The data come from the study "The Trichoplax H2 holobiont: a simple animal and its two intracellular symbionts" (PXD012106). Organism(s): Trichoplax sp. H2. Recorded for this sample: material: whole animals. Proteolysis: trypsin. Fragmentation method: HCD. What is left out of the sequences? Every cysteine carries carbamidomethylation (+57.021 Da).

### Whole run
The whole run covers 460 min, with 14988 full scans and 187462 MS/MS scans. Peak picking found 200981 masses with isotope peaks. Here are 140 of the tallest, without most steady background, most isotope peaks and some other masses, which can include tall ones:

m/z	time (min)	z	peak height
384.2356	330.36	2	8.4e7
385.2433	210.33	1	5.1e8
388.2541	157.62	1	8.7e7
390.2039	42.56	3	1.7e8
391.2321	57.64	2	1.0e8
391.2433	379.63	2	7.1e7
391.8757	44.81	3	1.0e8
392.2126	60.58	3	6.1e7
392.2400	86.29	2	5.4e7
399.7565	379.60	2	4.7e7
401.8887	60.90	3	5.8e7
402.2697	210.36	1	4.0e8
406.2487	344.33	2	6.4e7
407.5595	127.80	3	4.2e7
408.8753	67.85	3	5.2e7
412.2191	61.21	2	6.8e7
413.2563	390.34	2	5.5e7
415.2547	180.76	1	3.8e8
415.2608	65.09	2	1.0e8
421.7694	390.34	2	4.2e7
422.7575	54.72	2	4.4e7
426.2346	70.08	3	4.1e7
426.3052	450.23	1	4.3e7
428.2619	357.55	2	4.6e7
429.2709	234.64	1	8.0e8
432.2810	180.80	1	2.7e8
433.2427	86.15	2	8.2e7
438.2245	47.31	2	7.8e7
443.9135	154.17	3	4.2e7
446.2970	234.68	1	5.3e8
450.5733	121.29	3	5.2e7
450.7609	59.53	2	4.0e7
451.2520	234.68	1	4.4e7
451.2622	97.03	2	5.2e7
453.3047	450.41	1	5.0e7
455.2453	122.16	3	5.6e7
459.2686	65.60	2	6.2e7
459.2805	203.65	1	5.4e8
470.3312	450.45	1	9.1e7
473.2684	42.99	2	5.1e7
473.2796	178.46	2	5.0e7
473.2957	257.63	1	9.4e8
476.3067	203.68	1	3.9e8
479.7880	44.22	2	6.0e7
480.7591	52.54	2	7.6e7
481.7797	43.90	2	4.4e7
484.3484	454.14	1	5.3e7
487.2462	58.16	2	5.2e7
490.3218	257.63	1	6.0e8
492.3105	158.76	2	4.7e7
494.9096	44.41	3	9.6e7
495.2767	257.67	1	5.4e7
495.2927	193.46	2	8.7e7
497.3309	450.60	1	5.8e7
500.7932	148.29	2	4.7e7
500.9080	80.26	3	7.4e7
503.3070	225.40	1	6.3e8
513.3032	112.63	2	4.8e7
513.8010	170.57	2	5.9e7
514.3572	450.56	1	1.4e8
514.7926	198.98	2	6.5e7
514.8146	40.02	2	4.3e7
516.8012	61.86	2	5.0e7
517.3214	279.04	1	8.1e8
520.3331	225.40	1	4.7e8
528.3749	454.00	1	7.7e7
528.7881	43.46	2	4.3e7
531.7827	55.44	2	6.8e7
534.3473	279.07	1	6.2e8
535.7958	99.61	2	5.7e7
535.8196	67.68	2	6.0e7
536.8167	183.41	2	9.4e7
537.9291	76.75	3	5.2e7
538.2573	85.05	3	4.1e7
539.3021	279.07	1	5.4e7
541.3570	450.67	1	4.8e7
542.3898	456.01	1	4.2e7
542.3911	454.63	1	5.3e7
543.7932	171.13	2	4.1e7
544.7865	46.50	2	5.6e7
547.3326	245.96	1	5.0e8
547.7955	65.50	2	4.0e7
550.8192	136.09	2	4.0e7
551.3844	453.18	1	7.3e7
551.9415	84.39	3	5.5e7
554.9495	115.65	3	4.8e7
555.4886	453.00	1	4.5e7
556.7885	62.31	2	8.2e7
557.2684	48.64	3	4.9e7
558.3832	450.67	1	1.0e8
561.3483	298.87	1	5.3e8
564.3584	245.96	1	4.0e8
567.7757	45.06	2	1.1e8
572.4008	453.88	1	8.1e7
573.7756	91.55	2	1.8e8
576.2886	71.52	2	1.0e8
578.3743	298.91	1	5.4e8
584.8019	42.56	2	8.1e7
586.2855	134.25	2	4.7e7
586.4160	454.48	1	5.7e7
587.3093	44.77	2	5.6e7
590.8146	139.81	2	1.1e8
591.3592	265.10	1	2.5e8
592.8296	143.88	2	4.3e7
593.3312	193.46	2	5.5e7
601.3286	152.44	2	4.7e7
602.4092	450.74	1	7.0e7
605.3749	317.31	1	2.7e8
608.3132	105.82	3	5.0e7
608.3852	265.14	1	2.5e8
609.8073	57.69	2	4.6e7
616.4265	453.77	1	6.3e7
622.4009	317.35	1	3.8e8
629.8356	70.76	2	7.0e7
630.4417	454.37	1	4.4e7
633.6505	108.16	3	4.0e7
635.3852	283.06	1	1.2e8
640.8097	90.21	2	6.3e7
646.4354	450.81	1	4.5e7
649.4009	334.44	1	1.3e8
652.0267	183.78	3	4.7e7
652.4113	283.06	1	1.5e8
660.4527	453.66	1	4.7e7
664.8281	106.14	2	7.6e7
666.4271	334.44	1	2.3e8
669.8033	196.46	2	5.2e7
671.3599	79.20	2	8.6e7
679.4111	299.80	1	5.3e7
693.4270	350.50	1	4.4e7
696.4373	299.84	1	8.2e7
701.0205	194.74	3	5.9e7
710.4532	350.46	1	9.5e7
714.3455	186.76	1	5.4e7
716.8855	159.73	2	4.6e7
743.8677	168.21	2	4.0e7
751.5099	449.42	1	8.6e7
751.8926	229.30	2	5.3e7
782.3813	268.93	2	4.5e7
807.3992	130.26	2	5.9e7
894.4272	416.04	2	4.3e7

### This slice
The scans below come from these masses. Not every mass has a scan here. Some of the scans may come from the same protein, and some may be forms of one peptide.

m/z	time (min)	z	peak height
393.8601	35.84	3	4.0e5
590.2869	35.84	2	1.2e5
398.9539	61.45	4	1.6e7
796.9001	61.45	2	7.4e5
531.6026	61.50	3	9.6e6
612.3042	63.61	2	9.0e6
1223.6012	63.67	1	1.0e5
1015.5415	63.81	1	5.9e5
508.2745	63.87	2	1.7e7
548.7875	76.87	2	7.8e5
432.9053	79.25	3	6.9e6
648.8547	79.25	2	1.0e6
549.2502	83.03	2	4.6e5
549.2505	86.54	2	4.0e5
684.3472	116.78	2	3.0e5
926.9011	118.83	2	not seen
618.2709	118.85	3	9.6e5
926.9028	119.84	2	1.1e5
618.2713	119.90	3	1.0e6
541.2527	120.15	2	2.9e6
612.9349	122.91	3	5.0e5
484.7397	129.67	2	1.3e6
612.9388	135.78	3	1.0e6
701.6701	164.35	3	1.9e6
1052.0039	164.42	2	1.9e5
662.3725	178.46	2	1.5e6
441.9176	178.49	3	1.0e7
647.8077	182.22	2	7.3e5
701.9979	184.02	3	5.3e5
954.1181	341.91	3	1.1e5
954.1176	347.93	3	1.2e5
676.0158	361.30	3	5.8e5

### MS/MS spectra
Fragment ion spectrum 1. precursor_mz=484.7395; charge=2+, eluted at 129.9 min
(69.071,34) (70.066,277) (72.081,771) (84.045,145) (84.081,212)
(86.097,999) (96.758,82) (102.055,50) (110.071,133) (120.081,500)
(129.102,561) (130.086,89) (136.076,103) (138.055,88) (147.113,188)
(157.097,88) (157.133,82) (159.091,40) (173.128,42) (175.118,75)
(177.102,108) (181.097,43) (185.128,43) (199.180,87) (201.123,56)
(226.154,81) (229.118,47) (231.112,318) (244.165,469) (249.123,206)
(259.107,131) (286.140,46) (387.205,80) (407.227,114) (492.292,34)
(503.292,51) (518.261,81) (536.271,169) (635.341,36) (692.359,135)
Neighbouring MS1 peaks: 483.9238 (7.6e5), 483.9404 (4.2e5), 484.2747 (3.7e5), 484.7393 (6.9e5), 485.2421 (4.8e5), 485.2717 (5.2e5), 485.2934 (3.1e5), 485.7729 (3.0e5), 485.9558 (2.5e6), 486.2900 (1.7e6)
Candidate: EFGVEYPK (near certain)
Source protein: Glutathione S-transferase 3, mitochondrial (TRIADDRAFT_56988, B3RX45, Trichoplax adhaerens)
Peak assignments: 147.113 = y1; 244.165 = y2; 407.227 = y3; 536.271 = y4; 635.341 = y5; 692.359 = y6; 129.102 = y1-H2O; 130.086 = y1-NH3; 226.154 = y2-H2O; 518.261 = y4-H2O; 259.107 = b2-H2O; 102.055 = a1; 249.123 = a2; 157.097 = internal GV; 201.123 = internal VE-CO; 229.118 = internal VE; 286.140 = internal GVE; 70.066 = Imm-P; 72.081 = Imm-V; 84.045 = Imm-E-H2O; 84.081 = Imm-K-NH3; 120.081 = Imm-F; 136.076 = Imm-Y

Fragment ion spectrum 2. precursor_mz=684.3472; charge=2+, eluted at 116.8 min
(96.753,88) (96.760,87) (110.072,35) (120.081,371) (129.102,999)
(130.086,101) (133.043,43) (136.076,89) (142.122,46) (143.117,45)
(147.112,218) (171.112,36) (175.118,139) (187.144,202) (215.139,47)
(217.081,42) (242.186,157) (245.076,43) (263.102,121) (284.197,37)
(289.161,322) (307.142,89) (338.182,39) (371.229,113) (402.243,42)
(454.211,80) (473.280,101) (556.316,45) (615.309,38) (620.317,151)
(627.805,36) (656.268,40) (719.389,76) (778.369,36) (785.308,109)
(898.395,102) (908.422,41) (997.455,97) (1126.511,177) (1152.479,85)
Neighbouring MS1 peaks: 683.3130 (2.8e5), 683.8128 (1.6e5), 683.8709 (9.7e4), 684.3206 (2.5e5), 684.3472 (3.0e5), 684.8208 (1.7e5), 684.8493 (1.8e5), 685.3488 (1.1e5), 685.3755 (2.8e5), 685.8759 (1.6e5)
Candidate: LKEVLESDFCK (near certain)
Source protein: Protein lin-7 homolog B (TRIADDRAFT_61629, B3SBI5, Trichoplax adhaerens)
Peak assignments: 147.112 = y1; 307.142 = y2; 454.211 = y3; 656.268 = y5; 785.308 = y6; 898.395 = y7; 997.455 = y8; 1126.511 = y9; 627.805 = y10 2+; 242.186 = b2; 371.229 = b3; 129.102 = y1-H2O; 130.086 = y1-NH3; 120.081 = Imm-F; 133.043 = Imm-C(cam)

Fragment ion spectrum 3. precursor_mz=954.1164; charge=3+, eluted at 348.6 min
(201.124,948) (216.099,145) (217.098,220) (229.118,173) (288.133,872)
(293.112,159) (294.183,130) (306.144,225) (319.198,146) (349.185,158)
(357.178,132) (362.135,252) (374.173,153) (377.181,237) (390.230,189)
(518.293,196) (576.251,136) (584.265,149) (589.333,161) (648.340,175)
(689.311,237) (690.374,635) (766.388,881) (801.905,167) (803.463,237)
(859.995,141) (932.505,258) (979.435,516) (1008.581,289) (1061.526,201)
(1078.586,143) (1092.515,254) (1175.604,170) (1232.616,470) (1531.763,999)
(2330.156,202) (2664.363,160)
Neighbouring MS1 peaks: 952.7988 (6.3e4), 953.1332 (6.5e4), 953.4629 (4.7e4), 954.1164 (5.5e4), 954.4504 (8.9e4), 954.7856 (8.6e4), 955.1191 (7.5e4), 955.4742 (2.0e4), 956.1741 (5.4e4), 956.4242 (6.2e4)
Candidate: EVYESVYDTVDINTGNEEITAQATAK (very likely)
Source protein: Protein lin-7 homolog B (TRIADDRAFT_61629, B3SBI5, Trichoplax adhaerens)
Peak assignments: 319.198 = y3; 390.230 = y4; 518.293 = y5; 589.333 = y6; 690.374 = y7; 803.463 = y8; 932.505 = y9; 1175.604 = y11; 1232.616 = y12; 229.118 = b2; 374.173 = b3-H2O; 689.311 = b6-H2O; 201.124 = a2

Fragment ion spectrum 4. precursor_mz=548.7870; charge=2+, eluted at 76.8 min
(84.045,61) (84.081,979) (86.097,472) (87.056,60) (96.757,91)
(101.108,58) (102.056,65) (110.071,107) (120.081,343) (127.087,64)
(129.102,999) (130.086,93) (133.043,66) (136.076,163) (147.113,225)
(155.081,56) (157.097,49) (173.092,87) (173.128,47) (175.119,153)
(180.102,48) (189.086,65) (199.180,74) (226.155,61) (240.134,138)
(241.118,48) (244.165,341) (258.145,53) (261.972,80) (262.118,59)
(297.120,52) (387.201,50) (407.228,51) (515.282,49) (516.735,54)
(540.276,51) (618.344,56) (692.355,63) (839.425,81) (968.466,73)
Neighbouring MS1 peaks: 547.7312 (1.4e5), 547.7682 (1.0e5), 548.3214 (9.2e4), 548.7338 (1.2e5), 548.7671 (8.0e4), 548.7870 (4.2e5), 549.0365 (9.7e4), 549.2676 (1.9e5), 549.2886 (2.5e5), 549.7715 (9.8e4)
Compared with scan 1, this peptide measures about 128.10 Da heavier. Recurring here: scan 1's y1, y2, y3 and y6.
Candidate: KEFGVEYPK (near certain)
Source protein: Glutathione S-transferase 3, mitochondrial (TRIADDRAFT_56988, B3RX45, Trichoplax adhaerens)
Peak assignments: 147.113 = y1; 244.165 = y2; 407.228 = y3; 692.355 = y6; 839.425 = y7; 968.466 = y8; 258.145 = b2; 129.102 = y1-H2O; 130.086 = y1-NH3; 226.155 = y2-H2O; 240.134 = b2-H2O; 241.118 = b2-NH3; 387.201 = b3-H2O; 101.108 = a1; 540.276 = parent-NH3 2+; 84.045 = Imm-E-H2O; 84.081 = Imm-K-NH3; 102.056 = Imm-E; 120.081 = Imm-F; 136.076 = Imm-Y

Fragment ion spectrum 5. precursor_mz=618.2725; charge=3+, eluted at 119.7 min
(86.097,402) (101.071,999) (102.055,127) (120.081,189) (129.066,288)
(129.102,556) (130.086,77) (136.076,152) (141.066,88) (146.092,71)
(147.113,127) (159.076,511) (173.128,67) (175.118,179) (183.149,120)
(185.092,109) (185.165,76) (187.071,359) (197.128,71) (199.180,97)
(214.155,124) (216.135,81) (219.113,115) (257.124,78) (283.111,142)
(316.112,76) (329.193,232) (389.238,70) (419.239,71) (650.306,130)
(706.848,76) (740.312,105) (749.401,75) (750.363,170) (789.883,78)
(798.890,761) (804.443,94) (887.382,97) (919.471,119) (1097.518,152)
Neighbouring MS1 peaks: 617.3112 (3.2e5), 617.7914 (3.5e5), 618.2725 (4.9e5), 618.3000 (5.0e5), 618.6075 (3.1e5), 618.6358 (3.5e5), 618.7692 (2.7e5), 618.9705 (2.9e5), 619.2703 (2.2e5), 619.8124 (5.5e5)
Candidate: M[Oxidation]YDDSKPIFNCYQR (very likely)
Source protein: Glutathione S-transferase 3, mitochondrial (TRIADDRAFT_56988, B3RX45, Trichoplax adhaerens)
Peak assignments: 175.118 = y1; 740.312 = y5; 887.382 = y6; 1097.518 = y8; 283.111 = a2; 86.097 = Imm-L/I; 101.071 = Imm-Q; 120.081 = Imm-F; 136.076 = Imm-Y

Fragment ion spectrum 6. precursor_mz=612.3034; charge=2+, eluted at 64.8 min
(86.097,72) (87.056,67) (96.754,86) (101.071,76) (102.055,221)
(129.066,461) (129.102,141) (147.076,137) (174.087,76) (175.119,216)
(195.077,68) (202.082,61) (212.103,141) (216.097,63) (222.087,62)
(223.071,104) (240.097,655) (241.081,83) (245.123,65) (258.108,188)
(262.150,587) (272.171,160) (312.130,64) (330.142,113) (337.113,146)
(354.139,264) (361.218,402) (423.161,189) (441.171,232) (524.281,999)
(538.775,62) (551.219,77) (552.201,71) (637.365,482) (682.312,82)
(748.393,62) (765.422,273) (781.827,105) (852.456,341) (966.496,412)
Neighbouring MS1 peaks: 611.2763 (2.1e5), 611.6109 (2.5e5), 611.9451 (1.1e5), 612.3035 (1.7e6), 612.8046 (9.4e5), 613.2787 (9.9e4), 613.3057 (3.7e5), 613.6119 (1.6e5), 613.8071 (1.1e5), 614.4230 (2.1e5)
Candidate: EQNSQIYVSR (near certain)
Source protein: Protein lin-7 homolog B (TRIADDRAFT_61629, B3SBI5, Trichoplax adhaerens)
Peak assignments: 175.119 = y1; 262.150 = y2; 361.218 = y3; 524.281 = y4; 637.365 = y5; 765.422 = y6; 852.456 = y7; 966.496 = y8; 258.108 = b2; 245.123 = y2-NH3; 748.393 = y6-NH3; 538.775 = y9-H2O 2+; 240.097 = b2-H2O; 241.081 = b2-NH3; 354.139 = b3-H2O; 441.171 = b4-H2O; 682.312 = b6-H2O; 102.055 = a1; 174.087 = internal NS-CO; 202.082 = internal NS; 216.097 = internal SQ; 312.130 = internal QNS-H2O; 330.142 = internal QNS; 86.097 = Imm-L/I; 87.056 = Imm-N; 101.071 = Imm-Q

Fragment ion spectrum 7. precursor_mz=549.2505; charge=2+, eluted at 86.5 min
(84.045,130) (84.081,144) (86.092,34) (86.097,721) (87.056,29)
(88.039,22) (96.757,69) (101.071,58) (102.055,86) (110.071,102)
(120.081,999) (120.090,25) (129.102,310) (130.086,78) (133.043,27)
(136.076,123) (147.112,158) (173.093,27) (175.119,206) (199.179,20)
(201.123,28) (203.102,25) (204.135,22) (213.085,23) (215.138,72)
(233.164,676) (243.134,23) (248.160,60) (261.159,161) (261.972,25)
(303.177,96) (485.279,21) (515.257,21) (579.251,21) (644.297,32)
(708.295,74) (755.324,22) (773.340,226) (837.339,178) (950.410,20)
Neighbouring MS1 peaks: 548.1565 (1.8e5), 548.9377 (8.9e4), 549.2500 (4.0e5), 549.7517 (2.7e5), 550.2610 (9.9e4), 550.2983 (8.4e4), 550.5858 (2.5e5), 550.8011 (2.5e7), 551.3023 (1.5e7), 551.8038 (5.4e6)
Candidate: FLEEM[Oxidation]EQR (near certain)
Source protein: Protein lin-7 homolog B (TRIADDRAFT_61629, B3SBI5, Trichoplax adhaerens)
Peak assignments: 175.119 = y1; 303.177 = y2; 579.251 = y4; 708.295 = y5; 837.339 = y6; 950.410 = y7; 261.159 = b2; 515.257 = y4-CH4SO; 644.297 = y5-CH4SO; 773.340 = y6-CH4SO; 233.164 = a2; 215.138 = internal LE-CO; 243.134 = internal LE; 84.045 = Imm-E-H2O; 86.097 = Imm-L/I; 101.071 = Imm-Q; 102.055 = Imm-E; 120.081 = Imm-F

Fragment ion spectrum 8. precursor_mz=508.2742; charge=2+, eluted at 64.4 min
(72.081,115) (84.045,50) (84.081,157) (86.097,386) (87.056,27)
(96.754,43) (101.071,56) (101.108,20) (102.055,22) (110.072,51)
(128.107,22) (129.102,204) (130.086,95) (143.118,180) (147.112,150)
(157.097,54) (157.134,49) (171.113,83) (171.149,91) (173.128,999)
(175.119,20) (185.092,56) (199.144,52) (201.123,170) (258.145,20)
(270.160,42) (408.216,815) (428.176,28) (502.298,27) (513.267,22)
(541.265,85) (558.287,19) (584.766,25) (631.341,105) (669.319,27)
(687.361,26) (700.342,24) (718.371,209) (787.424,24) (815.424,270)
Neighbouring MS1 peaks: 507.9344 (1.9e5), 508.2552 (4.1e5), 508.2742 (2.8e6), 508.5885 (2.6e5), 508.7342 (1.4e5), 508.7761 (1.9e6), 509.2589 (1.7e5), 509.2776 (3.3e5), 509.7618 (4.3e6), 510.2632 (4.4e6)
Candidate: SIPSENLQK (near certain)
Source protein: Protein lin-7 homolog B (TRIADDRAFT_61629, B3SBI5, Trichoplax adhaerens)
Peak assignments: 147.112 = y1; 502.298 = y4; 631.341 = y5; 718.371 = y6; 815.424 = y7; 408.216 = y7 2+; 201.123 = b2; 129.102 = y1-H2O; 130.086 = y1-NH3; 258.145 = y2-NH3; 173.128 = a2; 157.097 = internal PS-CO; 185.092 = internal PS; 428.176 = internal PSEN; 541.265 = internal PSENL; 669.319 = internal PSENLQ; 84.045 = Imm-E-H2O; 84.081 = Imm-K-NH3; 86.097 = Imm-L/I; 87.056 = Imm-N; 101.071 = Imm-Q; 101.108 = Imm-K; 102.055 = Imm-E

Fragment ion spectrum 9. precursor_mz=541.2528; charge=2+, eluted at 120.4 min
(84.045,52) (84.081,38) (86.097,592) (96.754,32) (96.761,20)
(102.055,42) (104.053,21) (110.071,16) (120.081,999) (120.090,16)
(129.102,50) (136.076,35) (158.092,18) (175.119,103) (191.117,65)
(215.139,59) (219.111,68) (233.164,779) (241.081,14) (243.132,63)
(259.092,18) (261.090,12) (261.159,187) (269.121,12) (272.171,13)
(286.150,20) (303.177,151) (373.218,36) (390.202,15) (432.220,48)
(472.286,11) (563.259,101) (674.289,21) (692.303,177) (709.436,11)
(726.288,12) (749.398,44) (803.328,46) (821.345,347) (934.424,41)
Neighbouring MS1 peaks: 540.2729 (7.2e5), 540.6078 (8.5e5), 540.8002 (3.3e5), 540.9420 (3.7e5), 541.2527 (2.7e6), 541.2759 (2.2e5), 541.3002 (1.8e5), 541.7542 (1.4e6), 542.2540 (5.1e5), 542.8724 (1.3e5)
Compared with scan 7, this peptide measures about 16.00 Da lighter. Recurring here: that scan's b2, y1 and y2. Moved by the same mass: scan 7's y4 to 563.259, y5 to 692.303, y6 to 821.345, y7 to 934.424.
Candidate: FLEEMEQR (near certain)
Source protein: Protein lin-7 homolog B (TRIADDRAFT_61629, B3SBI5, Trichoplax adhaerens)
Peak assignments: 175.119 = y1; 303.177 = y2; 432.220 = y3; 563.259 = y4; 692.303 = y5; 821.345 = y6; 934.424 = y7; 261.159 = b2; 390.202 = b3; 158.092 = y1-NH3; 286.150 = y2-NH3; 674.289 = y5-H2O; 803.328 = y6-H2O; 233.164 = a2; 215.139 = internal LE-CO; 241.081 = internal EE-H2O; 243.132 = internal LE; 259.092 = internal EE; 261.090 = internal EM; 84.045 = Imm-E-H2O; 86.097 = Imm-L/I; 102.055 = Imm-E; 104.053 = Imm-M; 120.081 = Imm-F

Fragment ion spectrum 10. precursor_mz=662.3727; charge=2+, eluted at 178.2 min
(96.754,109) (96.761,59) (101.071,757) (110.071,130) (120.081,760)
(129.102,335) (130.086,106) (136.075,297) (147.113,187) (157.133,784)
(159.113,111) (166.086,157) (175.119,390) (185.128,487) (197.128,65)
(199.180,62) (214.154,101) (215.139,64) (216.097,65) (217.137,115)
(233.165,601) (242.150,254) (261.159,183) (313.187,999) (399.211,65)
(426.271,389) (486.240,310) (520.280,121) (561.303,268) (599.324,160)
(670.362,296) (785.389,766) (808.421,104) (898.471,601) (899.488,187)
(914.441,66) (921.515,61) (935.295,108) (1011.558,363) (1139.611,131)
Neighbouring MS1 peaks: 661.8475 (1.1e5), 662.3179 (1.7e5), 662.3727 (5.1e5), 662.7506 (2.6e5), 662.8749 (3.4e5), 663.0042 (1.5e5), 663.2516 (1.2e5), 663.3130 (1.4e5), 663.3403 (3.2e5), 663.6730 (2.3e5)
Candidate: AIQLIDALSSHR (near certain)
Source protein: Protein lin-7 homolog B (TRIADDRAFT_61629, B3SBI5, Trichoplax adhaerens)
Peak assignments: 175.119 = y1; 399.211 = y3; 486.240 = y4; 599.324 = y5; 670.362 = y6; 785.389 = y7; 898.471 = y8; 1011.558 = y9; 1139.611 = y10; 185.128 = b2; 313.187 = b3; 426.271 = b4; 561.303 = y10-H2O 2+; 157.133 = a2; 214.154 = internal IQ-CO; 242.150 = internal IQ; 101.071 = Imm-Q; 110.071 = Imm-H

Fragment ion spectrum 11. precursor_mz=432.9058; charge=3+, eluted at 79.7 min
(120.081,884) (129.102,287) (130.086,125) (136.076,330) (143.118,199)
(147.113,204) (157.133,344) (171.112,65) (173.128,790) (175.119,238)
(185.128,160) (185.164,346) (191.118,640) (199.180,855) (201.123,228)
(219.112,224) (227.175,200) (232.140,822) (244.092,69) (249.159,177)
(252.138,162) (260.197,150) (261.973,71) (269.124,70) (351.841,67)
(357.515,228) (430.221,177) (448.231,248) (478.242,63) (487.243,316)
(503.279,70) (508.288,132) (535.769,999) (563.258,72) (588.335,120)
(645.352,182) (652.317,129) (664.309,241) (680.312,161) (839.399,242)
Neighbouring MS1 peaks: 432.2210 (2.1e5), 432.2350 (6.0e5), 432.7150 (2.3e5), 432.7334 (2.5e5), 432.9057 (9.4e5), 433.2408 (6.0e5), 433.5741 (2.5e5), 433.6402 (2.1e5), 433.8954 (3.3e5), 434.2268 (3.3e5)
Candidate: IIPNGIADRDGR (near certain)
Source protein: Protein lin-7 homolog B (TRIADDRAFT_61629, B3SBI5, Trichoplax adhaerens)
Peak assignments: 175.119 = y1; 232.140 = y2; 252.138 = y4 2+; 430.221 = y8 2+; 487.243 = y9 2+; 535.769 = y10 2+; 357.515 = y10 3+; 227.175 = b2; 478.242 = y9-H2O 2+; 199.180 = a2; 269.124 = internal PNG

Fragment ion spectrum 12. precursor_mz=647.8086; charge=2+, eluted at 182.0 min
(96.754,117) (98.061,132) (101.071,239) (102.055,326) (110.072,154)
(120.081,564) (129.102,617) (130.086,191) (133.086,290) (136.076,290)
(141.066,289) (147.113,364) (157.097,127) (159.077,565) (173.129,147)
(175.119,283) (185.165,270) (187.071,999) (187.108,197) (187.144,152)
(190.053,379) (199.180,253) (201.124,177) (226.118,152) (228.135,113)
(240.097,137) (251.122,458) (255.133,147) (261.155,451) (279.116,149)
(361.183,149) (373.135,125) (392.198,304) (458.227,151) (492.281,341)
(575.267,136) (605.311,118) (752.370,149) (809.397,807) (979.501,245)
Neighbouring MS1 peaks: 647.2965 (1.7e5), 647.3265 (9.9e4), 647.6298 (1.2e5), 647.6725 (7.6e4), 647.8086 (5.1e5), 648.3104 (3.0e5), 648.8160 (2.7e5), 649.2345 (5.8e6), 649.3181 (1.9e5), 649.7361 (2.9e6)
Candidate: GEEGLGFNVMGGK (near certain)
Source protein: Protein lin-7 homolog B (TRIADDRAFT_61629, B3SBI5, Trichoplax adhaerens)
Peak assignments: 147.113 = y1; 261.155 = y3; 392.198 = y4; 605.311 = y6; 752.370 = y7; 809.397 = y8; 979.501 = y10; 187.071 = b2; 373.135 = b4; 129.102 = y1-H2O; 130.086 = y1-NH3; 187.108 = y2-NH3; 159.077 = a2; 228.135 = internal GLG; 102.055 = Imm-E; 120.081 = Imm-F

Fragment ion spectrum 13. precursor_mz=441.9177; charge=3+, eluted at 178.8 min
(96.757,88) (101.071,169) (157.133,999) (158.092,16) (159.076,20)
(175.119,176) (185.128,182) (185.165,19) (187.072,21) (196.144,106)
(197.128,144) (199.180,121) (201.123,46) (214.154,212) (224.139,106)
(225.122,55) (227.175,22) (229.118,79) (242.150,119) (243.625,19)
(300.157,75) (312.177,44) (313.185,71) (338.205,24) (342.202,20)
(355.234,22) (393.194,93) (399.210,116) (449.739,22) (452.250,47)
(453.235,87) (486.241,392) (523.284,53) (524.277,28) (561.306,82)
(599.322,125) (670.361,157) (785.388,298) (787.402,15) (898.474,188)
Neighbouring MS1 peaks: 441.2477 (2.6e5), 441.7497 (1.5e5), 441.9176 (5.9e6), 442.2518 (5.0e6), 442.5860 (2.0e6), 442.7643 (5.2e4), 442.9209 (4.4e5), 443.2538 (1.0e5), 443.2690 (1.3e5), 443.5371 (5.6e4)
Same neutral mass as scan 10, at another charge. Recurring here: scan 10's b3, y1, y3, y4, y5, y6, y7 and y8.
Candidate: AIQLIDALSSHR (near certain)
Source protein: Protein lin-7 homolog B (TRIADDRAFT_61629, B3SBI5, Trichoplax adhaerens)
Peak assignments: 175.119 = y1; 312.177 = y2; 399.210 = y3; 486.241 = y4; 243.625 = y4 2+; 599.322 = y5; 670.361 = y6; 785.388 = y7; 393.194 = y7 2+; 898.474 = y8; 449.739 = y8 2+; 185.128 = b2; 313.185 = b3; 158.092 = y1-NH3; 561.306 = y10-H2O 2+; 157.133 = a2; 159.076 = internal DA-CO; 187.072 = internal DA; 199.180 = internal LI-CO; 201.123 = internal LS; 214.154 = internal IQ-CO; 227.175 = internal LI; 229.118 = internal ID; 242.150 = internal IQ; 342.202 = internal LID; 355.234 = internal IQL; 101.071 = Imm-Q

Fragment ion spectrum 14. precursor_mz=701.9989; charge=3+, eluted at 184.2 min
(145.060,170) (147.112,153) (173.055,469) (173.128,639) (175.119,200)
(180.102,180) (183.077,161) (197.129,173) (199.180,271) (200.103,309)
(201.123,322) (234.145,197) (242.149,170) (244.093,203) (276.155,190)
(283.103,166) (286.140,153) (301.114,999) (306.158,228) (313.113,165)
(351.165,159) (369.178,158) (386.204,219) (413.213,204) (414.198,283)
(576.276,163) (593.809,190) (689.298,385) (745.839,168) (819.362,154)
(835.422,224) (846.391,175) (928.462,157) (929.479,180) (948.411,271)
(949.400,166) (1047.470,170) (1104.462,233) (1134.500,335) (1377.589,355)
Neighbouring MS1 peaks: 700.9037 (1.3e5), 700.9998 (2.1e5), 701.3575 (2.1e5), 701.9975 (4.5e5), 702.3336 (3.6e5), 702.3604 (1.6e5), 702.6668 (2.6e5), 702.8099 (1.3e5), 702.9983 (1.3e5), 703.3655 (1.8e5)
Candidate: GDQILSIN[Deamidated]GASVENEYHEK (very likely)
Source protein: Protein lin-7 homolog B (TRIADDRAFT_61629, B3SBI5, Trichoplax adhaerens)
Peak assignments: 147.112 = y1; 276.155 = y2; 413.213 = y3; 576.276 = y4; 819.362 = y6; 948.411 = y7; 1047.470 = y8; 1134.500 = y9; 1377.589 = y12; 689.298 = y12 2+; 745.839 = y13 2+; 173.055 = b2; 301.114 = b3; 414.198 = b4; 283.103 = b3-H2O; 145.060 = a2; 386.204 = a4; 173.128 = internal LS-CO; 201.123 = internal LS; 242.149 = internal QI; 244.093 = internal DQ; 286.140 = internal IN[Deamidated]G

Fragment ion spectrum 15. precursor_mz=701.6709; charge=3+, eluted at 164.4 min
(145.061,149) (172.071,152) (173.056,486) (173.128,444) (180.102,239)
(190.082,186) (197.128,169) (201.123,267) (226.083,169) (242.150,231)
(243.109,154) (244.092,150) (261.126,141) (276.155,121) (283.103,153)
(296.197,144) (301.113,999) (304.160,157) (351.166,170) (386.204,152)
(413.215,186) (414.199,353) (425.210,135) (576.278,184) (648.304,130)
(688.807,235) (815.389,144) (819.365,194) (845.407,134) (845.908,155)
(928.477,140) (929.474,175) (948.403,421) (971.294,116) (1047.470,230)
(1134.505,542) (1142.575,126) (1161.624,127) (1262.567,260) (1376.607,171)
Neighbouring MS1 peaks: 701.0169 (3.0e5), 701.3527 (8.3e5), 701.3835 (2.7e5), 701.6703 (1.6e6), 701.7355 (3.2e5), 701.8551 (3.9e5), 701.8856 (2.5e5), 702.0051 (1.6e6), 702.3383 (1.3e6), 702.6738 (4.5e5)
Against scan 14, the neutral mass is about 0.98 Da lighter. The peaks in common include scan 14's b4, y2, y3, y4, y6, y7, y8 and y9. Shifted by that mass, divided by the ion's charge: scan 14's y12 to 1376.607, y12 2+ to 688.807.
Candidate: GDQILSINGASVENEYHEK (near certain)
Source protein: Protein lin-7 homolog B (TRIADDRAFT_61629, B3SBI5, Trichoplax adhaerens)
Peak assignments: 276.155 = y2; 413.215 = y3; 576.278 = y4; 819.365 = y6; 948.403 = y7; 1047.470 = y8; 1134.505 = y9; 1262.567 = y11; 1376.607 = y12; 688.807 = y12 2+; 845.407 = y15 2+; 173.056 = b2; 301.113 = b3; 414.199 = b4; 283.103 = b3-H2O; 145.061 = a2; 386.204 = a4; 172.071 = internal NG; 173.128 = internal LS-CO; 201.123 = internal LS; 242.150 = internal QI; 243.109 = internal NGA; 244.092 = internal DQ; 845.908 = y15 2+ isotope

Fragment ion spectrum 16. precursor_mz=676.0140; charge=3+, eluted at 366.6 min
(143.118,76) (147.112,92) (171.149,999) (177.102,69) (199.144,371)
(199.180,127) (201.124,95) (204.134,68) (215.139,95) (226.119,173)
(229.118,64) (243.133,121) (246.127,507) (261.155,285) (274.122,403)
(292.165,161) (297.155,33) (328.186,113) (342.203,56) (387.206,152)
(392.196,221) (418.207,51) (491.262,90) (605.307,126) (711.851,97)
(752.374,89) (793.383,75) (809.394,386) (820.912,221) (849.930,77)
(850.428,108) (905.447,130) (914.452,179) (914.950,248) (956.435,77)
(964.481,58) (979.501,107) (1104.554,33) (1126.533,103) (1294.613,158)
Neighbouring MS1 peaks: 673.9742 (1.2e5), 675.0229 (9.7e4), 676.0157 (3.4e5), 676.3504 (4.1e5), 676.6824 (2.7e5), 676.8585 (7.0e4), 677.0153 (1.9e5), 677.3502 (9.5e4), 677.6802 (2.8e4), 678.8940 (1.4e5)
Against scan 12, the neutral mass is about 731.42 Da heavier. Recurring here: that scan's y1, y3, y4, y6, y7, y8 and y10. Moved by the same mass: that scan's b4 to 1104.554 (b10 here).
Candidate: VVELYKGEEGLGFNVMGGK (near certain)
Source protein: Protein lin-7 homolog B (TRIADDRAFT_61629, B3SBI5, Trichoplax adhaerens)
Peak assignments: 147.112 = y1; 204.134 = y2; 261.155 = y3; 392.196 = y4; 491.262 = y5; 605.307 = y6; 752.374 = y7; 809.394 = y8; 979.501 = y10; 1294.613 = y13; 711.851 = y14 2+; 793.383 = y15 2+; 849.930 = y16 2+; 914.452 = y17 2+; 199.144 = b2; 328.186 = b3; 1104.554 = b10; 905.447 = y9-NH3; 171.149 = a2; 201.124 = internal VE-CO; 215.139 = internal EL-CO; 229.118 = internal VE; 243.133 = internal EL; 292.165 = internal YK; 342.203 = internal VEL; 418.207 = internal GFNV; 850.428 = y16 2+ isotope; 914.950 = y17 2+ isotope

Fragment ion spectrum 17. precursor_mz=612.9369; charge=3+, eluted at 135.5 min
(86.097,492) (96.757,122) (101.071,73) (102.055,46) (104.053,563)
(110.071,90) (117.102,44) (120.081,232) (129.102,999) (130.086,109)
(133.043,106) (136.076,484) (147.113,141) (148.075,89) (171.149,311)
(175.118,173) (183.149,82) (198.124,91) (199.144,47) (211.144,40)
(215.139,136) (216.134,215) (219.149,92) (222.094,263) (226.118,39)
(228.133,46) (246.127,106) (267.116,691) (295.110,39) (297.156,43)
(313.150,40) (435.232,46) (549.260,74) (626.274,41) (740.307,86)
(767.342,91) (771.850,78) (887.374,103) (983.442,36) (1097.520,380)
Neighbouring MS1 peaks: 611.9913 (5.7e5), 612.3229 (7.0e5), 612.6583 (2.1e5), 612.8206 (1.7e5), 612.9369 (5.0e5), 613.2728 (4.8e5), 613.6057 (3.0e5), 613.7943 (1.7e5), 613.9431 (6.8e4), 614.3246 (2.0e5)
Compared with scan 5, the neutral mass is about 16.01 Da lighter. The peaks in common include scan 5's y1, y6 and y8.
Candidate: MYDDSKPIFNCYQR (very likely)
Source protein: Glutathione S-transferase 3, mitochondrial (TRIADDRAFT_56988, B3RX45, Trichoplax adhaerens)
Peak assignments: 175.118 = y1; 626.274 = y4; 887.374 = y6; 1097.520 = y8; 771.850 = y12 2+; 295.110 = b2; 740.307 = b6; 549.260 = b9 2+; 983.442 = y7-NH3; 267.116 = a2; 183.149 = internal PI-CO; 198.124 = internal SK-H2O; 211.144 = internal PI; 216.134 = internal SK; 86.097 = Imm-L/I; 101.071 = Imm-Q; 104.053 = Imm-M; 120.081 = Imm-F; 133.043 = Imm-C(cam); 136.076 = Imm-Y

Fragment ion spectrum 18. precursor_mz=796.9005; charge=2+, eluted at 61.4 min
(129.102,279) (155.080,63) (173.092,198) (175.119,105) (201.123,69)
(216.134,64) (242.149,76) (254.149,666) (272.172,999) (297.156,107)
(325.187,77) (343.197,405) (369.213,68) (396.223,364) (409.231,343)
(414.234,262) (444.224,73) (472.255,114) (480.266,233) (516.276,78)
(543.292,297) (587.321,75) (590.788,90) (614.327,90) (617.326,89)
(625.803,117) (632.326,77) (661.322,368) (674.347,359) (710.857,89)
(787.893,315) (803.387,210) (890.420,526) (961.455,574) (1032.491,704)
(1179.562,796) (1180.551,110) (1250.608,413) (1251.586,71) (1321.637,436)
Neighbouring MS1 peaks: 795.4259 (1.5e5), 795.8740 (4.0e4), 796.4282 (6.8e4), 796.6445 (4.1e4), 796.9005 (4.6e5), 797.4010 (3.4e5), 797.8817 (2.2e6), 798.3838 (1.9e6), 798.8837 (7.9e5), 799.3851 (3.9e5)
Candidate: ATVAAFAASEGHAHPR (near certain)
Source protein: Protein lin-7 homolog B (TRIADDRAFT_61629, B3SBI5, Trichoplax adhaerens)
Peak assignments: 175.119 = y1; 272.172 = y2; 409.231 = y3; 480.266 = y4; 617.326 = y5; 674.347 = y6; 803.387 = y7; 890.420 = y8; 961.455 = y9; 1032.491 = y10; 1179.562 = y11; 1250.608 = y12; 625.803 = y12 2+; 710.857 = y14 2+; 173.092 = b2; 343.197 = b4; 414.234 = b5; 1321.637 = b14; 661.322 = b14 2+; 155.080 = b2-H2O; 254.149 = b3-H2O; 325.187 = b4-H2O; 396.223 = b5-H2O; 543.292 = b6-H2O; 614.327 = b7-H2O; 787.893 = parent-H2O 2+; 201.123 = internal TV; 242.149 = internal VAA

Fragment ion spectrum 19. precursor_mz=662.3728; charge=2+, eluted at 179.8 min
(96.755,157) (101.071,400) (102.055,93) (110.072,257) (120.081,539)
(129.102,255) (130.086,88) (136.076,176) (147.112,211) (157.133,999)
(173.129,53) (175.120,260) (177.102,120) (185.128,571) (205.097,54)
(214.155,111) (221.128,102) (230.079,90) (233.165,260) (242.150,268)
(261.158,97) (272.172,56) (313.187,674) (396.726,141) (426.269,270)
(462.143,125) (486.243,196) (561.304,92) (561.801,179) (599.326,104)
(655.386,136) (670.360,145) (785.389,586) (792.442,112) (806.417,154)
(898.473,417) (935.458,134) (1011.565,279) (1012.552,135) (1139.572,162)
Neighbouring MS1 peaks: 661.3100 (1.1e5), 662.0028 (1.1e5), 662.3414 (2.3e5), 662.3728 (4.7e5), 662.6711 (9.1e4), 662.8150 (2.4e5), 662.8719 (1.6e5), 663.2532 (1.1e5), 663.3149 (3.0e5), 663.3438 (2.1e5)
Same precursor as scan 10, but 2 min later. The peaks in common include scan 10's b4, y1, y4, y5, y6, y7, y8 and y9.
Candidate: AIQLIDALSSHR (near certain)
Source protein: Protein lin-7 homolog B (TRIADDRAFT_61629, B3SBI5, Trichoplax adhaerens)
Peak assignments: 175.120 = y1; 486.243 = y4; 599.326 = y5; 670.360 = y6; 785.389 = y7; 898.473 = y8; 1011.565 = y9; 185.128 = b2; 313.187 = b3; 426.269 = b4; 1012.552 = b10; 561.304 = y10-H2O 2+; 561.801 = y10-NH3 2+; 157.133 = a2; 214.155 = internal IQ-CO; 242.150 = internal IQ; 101.071 = Imm-Q; 110.072 = Imm-H

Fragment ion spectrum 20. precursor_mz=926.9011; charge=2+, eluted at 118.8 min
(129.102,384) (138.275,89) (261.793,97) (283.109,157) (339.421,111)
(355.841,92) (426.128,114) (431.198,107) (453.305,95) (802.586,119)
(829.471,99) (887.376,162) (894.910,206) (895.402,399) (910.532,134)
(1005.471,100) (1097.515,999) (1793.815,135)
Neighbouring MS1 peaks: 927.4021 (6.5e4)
Candidate: M[Oxidation]YDDSKPIFNCYQR (toss-up)
Source protein: Glutathione S-transferase 3, mitochondrial (TRIADDRAFT_56988, B3RX45, Trichoplax adhaerens), if the peptide is right
Peak assignments: 887.376 = y6; 1097.515 = y8; 426.128 = b3; 283.109 = a2; 894.910 = parent-CH4SO 2+

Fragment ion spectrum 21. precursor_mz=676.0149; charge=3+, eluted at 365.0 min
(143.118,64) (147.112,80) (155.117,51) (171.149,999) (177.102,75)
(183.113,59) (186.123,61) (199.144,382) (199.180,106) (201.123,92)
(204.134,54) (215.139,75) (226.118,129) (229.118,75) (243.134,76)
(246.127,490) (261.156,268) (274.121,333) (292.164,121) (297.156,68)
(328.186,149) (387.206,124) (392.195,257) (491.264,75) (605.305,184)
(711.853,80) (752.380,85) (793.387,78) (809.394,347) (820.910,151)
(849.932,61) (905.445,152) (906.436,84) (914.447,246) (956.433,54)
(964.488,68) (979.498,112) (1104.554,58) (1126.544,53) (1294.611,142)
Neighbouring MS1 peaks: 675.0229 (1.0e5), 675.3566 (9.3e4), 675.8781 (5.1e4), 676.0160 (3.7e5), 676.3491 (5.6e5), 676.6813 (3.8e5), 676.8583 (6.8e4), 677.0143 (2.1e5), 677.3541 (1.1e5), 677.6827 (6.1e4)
Same precursor as scan 16, but 2 min earlier. The peaks in common include scan 16's y7, y8, y10, y13, y14 2+, y15 2+, y16 2+ and y17 2+.
Candidate: VVELYKGEEGLGFNVMGGK (near certain)
Source protein: Protein lin-7 homolog B (TRIADDRAFT_61629, B3SBI5, Trichoplax adhaerens)
Peak assignments: 147.112 = y1; 204.134 = y2; 261.156 = y3; 392.195 = y4; 491.264 = y5; 605.305 = y6; 752.380 = y7; 809.394 = y8; 979.498 = y10; 1294.611 = y13; 711.853 = y14 2+; 793.387 = y15 2+; 849.932 = y16 2+; 914.447 = y17 2+; 199.144 = b2; 328.186 = b3; 1104.554 = b10; 186.123 = y2-H2O; 905.445 = y9-NH3; 171.149 = a2; 201.123 = internal VE-CO; 215.139 = internal EL-CO; 229.118 = internal VE; 243.134 = internal EL; 292.164 = internal YK

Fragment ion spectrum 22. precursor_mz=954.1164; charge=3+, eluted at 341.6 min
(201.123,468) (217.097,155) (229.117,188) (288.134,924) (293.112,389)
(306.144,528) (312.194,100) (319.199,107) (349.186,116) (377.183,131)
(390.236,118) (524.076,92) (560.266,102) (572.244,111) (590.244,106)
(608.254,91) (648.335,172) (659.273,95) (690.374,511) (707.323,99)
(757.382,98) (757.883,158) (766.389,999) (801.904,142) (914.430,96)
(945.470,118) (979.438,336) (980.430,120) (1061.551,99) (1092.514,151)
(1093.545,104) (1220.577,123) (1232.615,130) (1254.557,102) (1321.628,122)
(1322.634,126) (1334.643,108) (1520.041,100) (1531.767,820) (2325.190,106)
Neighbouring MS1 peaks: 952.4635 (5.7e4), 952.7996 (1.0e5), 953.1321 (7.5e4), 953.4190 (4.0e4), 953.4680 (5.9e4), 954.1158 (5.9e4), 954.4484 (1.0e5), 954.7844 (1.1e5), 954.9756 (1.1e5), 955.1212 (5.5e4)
The same precursor as scan 3, but 7 min earlier. Recurring here: scan 3's b2, y3, y4, y7 and y12.
Candidate: EVYESVYDTVDINTGNEEITAQATAK (very likely)
Source protein: Protein lin-7 homolog B (TRIADDRAFT_61629, B3SBI5, Trichoplax adhaerens)
Peak assignments: 319.199 = y3; 390.236 = y4; 690.374 = y7; 1061.551 = y10; 1232.615 = y12; 229.117 = b2; 608.254 = b5; 707.323 = b6; 590.244 = b5-H2O; 201.123 = a2

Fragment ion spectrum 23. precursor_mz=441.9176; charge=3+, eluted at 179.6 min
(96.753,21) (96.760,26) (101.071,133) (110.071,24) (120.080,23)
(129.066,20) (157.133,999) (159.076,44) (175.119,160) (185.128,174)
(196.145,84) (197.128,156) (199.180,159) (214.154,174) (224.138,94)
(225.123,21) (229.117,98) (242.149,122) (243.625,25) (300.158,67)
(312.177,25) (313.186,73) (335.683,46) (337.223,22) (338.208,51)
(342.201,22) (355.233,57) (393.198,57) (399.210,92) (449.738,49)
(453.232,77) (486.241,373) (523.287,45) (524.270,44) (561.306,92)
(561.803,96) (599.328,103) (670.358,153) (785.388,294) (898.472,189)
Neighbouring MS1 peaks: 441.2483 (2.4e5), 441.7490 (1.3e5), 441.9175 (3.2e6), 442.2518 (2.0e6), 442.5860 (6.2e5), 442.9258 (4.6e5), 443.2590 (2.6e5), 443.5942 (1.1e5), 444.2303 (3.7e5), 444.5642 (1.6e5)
The same neutral mass as scan 19, in a different charge state and at about the same time. The peaks in common include that scan's b2, b3, y1, y4, y5, y6, y7 and y8.
Candidate: AIQLIDALSSHR (near certain)
Source protein: Protein lin-7 homolog B (TRIADDRAFT_61629, B3SBI5, Trichoplax adhaerens)
Peak assignments: 175.119 = y1; 312.177 = y2; 399.210 = y3; 486.241 = y4; 243.625 = y4 2+; 599.328 = y5; 670.358 = y6; 335.683 = y6 2+; 785.388 = y7; 393.198 = y7 2+; 898.472 = y8; 449.738 = y8 2+; 185.128 = b2; 313.186 = b3; 561.306 = y10-H2O 2+; 561.803 = y10-NH3 2+; 157.133 = a2; 214.154 = internal IQ-CO; 229.117 = internal ID; 242.149 = internal IQ; 342.201 = internal LID; 355.233 = internal IQL; 101.071 = Imm-Q; 110.071 = Imm-H

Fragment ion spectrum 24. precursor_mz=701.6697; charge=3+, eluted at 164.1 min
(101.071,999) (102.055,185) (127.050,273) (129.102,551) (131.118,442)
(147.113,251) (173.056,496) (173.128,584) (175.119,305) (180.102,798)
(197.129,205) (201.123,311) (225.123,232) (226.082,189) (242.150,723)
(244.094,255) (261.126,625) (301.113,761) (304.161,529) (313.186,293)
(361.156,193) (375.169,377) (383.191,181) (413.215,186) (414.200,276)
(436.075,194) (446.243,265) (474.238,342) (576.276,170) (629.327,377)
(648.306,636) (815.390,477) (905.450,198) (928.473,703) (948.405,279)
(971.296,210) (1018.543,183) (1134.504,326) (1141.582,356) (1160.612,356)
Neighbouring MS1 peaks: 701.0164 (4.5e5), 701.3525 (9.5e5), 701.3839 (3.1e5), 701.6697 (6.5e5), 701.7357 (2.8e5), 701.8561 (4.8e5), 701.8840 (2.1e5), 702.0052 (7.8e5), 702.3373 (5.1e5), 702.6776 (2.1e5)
The same precursor as scan 15 and at about the same time. Shared peaks include scan 15's b2, b3, b4, y3, y4, y7 and y9.
Candidate: GDQILSINGASVENEYHEK (very likely)
Source protein: Protein lin-7 homolog B (TRIADDRAFT_61629, B3SBI5, Trichoplax adhaerens)
Peak assignments: 147.113 = y1; 413.215 = y3; 576.276 = y4; 948.405 = y7; 1134.504 = y9; 173.056 = b2; 301.113 = b3; 414.200 = b4; 129.102 = y1-H2O; 101.071 = Imm-Q; 102.055 = Imm-E

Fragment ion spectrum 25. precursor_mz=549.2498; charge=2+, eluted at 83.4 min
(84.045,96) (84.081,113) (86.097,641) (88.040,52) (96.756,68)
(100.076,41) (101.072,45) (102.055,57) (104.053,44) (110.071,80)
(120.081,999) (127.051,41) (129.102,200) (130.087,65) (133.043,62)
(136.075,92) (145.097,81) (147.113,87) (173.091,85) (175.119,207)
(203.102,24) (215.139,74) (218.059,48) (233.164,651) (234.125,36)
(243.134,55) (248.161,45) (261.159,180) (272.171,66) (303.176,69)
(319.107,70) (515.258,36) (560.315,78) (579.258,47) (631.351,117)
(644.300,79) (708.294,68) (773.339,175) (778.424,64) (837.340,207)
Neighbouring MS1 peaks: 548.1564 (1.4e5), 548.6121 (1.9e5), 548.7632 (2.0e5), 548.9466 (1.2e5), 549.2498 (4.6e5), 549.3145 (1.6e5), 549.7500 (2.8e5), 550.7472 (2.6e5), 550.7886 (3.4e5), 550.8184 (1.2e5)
The same precursor as scan 7, but 3 min earlier. Shared peaks include scan 7's b2, y1, y2, y4, y5 and y6.
Candidate: FLEEM[Oxidation]EQR (near certain)
Source protein: Protein lin-7 homolog B (TRIADDRAFT_61629, B3SBI5, Trichoplax adhaerens)
Peak assignments: 175.119 = y1; 303.176 = y2; 579.258 = y4; 708.294 = y5; 837.340 = y6; 261.159 = b2; 515.258 = y4-CH4SO; 644.300 = y5-CH4SO; 773.339 = y6-CH4SO; 233.164 = a2; 215.139 = internal LE-CO; 243.134 = internal LE; 84.045 = Imm-E-H2O; 86.097 = Imm-L/I; 101.072 = Imm-Q; 102.055 = Imm-E; 104.053 = Imm-M; 120.081 = Imm-F
Another precursor seems to contribute: CGTFAASNLR, charge 2, m/z 548.76; its peaks: 218.059 = b2; 319.107 = b3; 560.315 = y5; 631.351 = y6; 778.424 = y7

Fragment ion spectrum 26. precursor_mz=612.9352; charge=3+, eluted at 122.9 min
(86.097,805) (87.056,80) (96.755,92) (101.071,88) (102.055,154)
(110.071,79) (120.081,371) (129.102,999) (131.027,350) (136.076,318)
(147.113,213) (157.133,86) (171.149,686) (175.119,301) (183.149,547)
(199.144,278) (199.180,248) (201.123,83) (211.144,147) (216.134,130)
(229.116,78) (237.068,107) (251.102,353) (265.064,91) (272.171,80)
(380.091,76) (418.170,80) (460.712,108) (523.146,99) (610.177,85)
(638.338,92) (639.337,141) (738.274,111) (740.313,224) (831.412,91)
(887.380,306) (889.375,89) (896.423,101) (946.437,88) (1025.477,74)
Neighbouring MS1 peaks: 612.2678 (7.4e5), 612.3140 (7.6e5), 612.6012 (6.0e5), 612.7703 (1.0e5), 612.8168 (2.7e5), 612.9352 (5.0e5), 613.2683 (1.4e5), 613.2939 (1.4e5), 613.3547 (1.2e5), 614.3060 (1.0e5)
Compared with scan 5, this peptide measures about 16.01 Da lighter. The peaks in common include that scan's y1, y5 and y6.
Candidate: MYDDSKPIFNCYQR (toss-up)
Source protein: Glutathione S-transferase 3, mitochondrial (TRIADDRAFT_56988, B3RX45, Trichoplax adhaerens), if the peptide is right
Peak assignments: 175.119 = y1; 740.313 = y5; 887.380 = y6; 86.097 = Imm-L/I; 87.056 = Imm-N; 101.071 = Imm-Q; 120.081 = Imm-F; 136.076 = Imm-Y

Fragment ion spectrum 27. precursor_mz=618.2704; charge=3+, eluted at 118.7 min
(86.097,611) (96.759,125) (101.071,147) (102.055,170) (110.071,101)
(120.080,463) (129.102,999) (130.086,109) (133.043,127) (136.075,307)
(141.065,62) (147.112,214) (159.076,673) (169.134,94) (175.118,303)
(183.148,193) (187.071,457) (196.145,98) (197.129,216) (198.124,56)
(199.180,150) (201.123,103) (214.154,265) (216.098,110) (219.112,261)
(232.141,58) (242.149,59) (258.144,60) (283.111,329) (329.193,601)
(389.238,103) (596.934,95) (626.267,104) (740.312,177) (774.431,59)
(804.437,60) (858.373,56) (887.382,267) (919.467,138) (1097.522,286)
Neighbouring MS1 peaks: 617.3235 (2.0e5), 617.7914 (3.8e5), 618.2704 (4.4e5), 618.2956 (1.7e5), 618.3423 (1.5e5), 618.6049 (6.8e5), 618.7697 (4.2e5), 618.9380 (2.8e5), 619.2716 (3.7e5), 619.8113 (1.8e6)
The same precursor as scan 5. The peaks in common include scan 5's y1, y5, y6 and y8.
Candidate: M[Oxidation]YDDSKPIFNCYQR (very likely)
Source protein: Glutathione S-transferase 3, mitochondrial (TRIADDRAFT_56988, B3RX45, Trichoplax adhaerens)
Peak assignments: 175.118 = y1; 626.267 = y4; 740.312 = y5; 887.382 = y6; 1097.522 = y8; 283.111 = a2; 596.934 = parent-CH4SO 3+; 86.097 = Imm-L/I; 101.071 = Imm-Q; 120.080 = Imm-F; 133.043 = Imm-C(cam); 136.075 = Imm-Y

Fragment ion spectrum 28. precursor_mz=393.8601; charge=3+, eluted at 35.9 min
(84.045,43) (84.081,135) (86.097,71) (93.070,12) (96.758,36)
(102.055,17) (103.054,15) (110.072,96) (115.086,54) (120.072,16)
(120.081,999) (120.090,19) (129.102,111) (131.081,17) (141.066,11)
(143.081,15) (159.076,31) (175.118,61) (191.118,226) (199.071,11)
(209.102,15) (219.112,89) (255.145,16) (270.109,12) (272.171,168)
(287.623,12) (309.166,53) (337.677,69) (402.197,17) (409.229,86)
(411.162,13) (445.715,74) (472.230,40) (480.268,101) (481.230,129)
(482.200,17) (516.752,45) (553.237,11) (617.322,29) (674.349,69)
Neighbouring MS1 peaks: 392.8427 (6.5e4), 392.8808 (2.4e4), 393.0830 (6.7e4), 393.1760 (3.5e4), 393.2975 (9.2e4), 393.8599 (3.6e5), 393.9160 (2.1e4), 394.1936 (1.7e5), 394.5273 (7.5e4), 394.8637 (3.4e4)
Relative to scan 18, the neutral mass is about 413.23 Da lighter. Recurring here: that scan's y1, y2, y3, y4, y5 and y6.
Candidate: FAASEGHAHPR (near certain)
Source protein: Protein lin-7 homolog B (TRIADDRAFT_61629, B3SBI5, Trichoplax adhaerens)
Peak assignments: 175.118 = y1; 272.171 = y2; 409.229 = y3; 480.268 = y4; 617.322 = y5; 309.166 = y5 2+; 674.349 = y6; 337.677 = y6 2+; 402.197 = y7 2+; 445.715 = y8 2+; 481.230 = y9 2+; 516.752 = y10 2+; 219.112 = b2; 255.145 = y2-NH3; 472.230 = y9-H2O 2+; 191.118 = a2; 115.086 = internal AA-CO; 131.081 = internal AS-CO; 141.066 = internal AS-H2O; 143.081 = internal AA; 159.076 = internal AS; 209.102 = internal HA; 411.162 = internal SEGH; 84.045 = Imm-E-H2O; 102.055 = Imm-E; 110.072 = Imm-H; 120.081 = Imm-F

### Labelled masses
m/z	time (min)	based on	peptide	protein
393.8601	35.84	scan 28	FAASEGHAHPR	Protein lin-7 homolog B (B3SBI5)
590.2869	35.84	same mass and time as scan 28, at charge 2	FAASEGHAHPR	Protein lin-7 homolog B (B3SBI5)
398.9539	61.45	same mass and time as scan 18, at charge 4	ATVAAFAASEGHAHPR	Protein lin-7 homolog B (B3SBI5)
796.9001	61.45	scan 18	ATVAAFAASEGHAHPR	Protein lin-7 homolog B (B3SBI5)
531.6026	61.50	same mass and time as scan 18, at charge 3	ATVAAFAASEGHAHPR	Protein lin-7 homolog B (B3SBI5)
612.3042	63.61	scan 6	EQNSQIYVSR	Protein lin-7 homolog B (B3SBI5)
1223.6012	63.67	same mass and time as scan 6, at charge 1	EQNSQIYVSR	Protein lin-7 homolog B (B3SBI5)
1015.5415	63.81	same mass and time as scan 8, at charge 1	SIPSENLQK	Protein lin-7 homolog B (B3SBI5)
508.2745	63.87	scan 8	SIPSENLQK	Protein lin-7 homolog B (B3SBI5)
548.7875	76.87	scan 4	KEFGVEYPK	Glutathione S-transferase 3, mitochondrial (B3RX45)
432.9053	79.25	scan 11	IIPNGIADRDGR	Protein lin-7 homolog B (B3SBI5)
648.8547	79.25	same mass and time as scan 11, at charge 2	IIPNGIADRDGR	Protein lin-7 homolog B (B3SBI5)
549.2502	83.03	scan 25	FLEEM[Oxidation]EQR	Protein lin-7 homolog B (B3SBI5)
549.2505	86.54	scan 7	FLEEM[Oxidation]EQR	Protein lin-7 homolog B (B3SBI5)
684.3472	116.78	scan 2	LKEVLESDFCK	Protein lin-7 homolog B (B3SBI5)
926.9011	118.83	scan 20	M[Oxidation]YDDSKPIFNCYQR (uncertain)	Glutathione S-transferase 3, mitochondrial (B3RX45), if the peptide is right
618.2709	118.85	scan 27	M[Oxidation]YDDSKPIFNCYQR	Glutathione S-transferase 3, mitochondrial (B3RX45)
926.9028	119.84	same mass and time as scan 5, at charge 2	M[Oxidation]YDDSKPIFNCYQR	Glutathione S-transferase 3, mitochondrial (B3RX45)
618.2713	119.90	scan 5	M[Oxidation]YDDSKPIFNCYQR	Glutathione S-transferase 3, mitochondrial (B3RX45)
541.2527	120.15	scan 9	FLEEMEQR	Protein lin-7 homolog B (B3SBI5)
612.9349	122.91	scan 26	MYDDSKPIFNCYQR (uncertain)	Glutathione S-transferase 3, mitochondrial (B3RX45), if the peptide is right
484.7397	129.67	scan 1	EFGVEYPK	Glutathione S-transferase 3, mitochondrial (B3RX45)
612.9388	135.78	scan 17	MYDDSKPIFNCYQR	Glutathione S-transferase 3, mitochondrial (B3RX45)
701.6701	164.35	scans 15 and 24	GDQILSINGASVENEYHEK	Protein lin-7 homolog B (B3SBI5)
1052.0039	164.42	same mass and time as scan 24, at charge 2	GDQILSINGASVENEYHEK	Protein lin-7 homolog B (B3SBI5)
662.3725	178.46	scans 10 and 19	AIQLIDALSSHR	Protein lin-7 homolog B (B3SBI5)
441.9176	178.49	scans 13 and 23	AIQLIDALSSHR	Protein lin-7 homolog B (B3SBI5)
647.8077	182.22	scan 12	GEEGLGFNVMGGK	Protein lin-7 homolog B (B3SBI5)
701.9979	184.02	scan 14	GDQILSIN[Deamidated]GASVENEYHEK	Protein lin-7 homolog B (B3SBI5)
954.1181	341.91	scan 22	EVYESVYDTVDINTGNEEITAQATAK	Protein lin-7 homolog B (B3SBI5)
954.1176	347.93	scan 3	EVYESVYDTVDINTGNEEITAQATAK	Protein lin-7 homolog B (B3SBI5)
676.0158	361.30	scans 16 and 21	VVELYKGEEGLGFNVMGGK	Protein lin-7 homolog B (B3SBI5)

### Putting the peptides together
- Scans 1, 4, 5, 17 and 27: 3 peptides of Glutathione S-transferase 3, mitochondrial (TRIADDRAFT_56988, B3RX45, Trichoplax adhaerens). These scans cover residues 36-58 of its 139 residues. Scans 20 and 26 may belong here too.
- Scans 2, 3, 6, 7, 8, 9, 10, 11, 12, 13, 14, 15, 16, 18, 19, 21, 22, 23, 24, 25 and 28: 12 peptides of Protein lin-7 homolog B (TRIADDRAFT_61629, B3SBI5, Trichoplax adhaerens). These scans cover residues 9-40, 44-126, 130-148 and 170-177 of its 186 residues.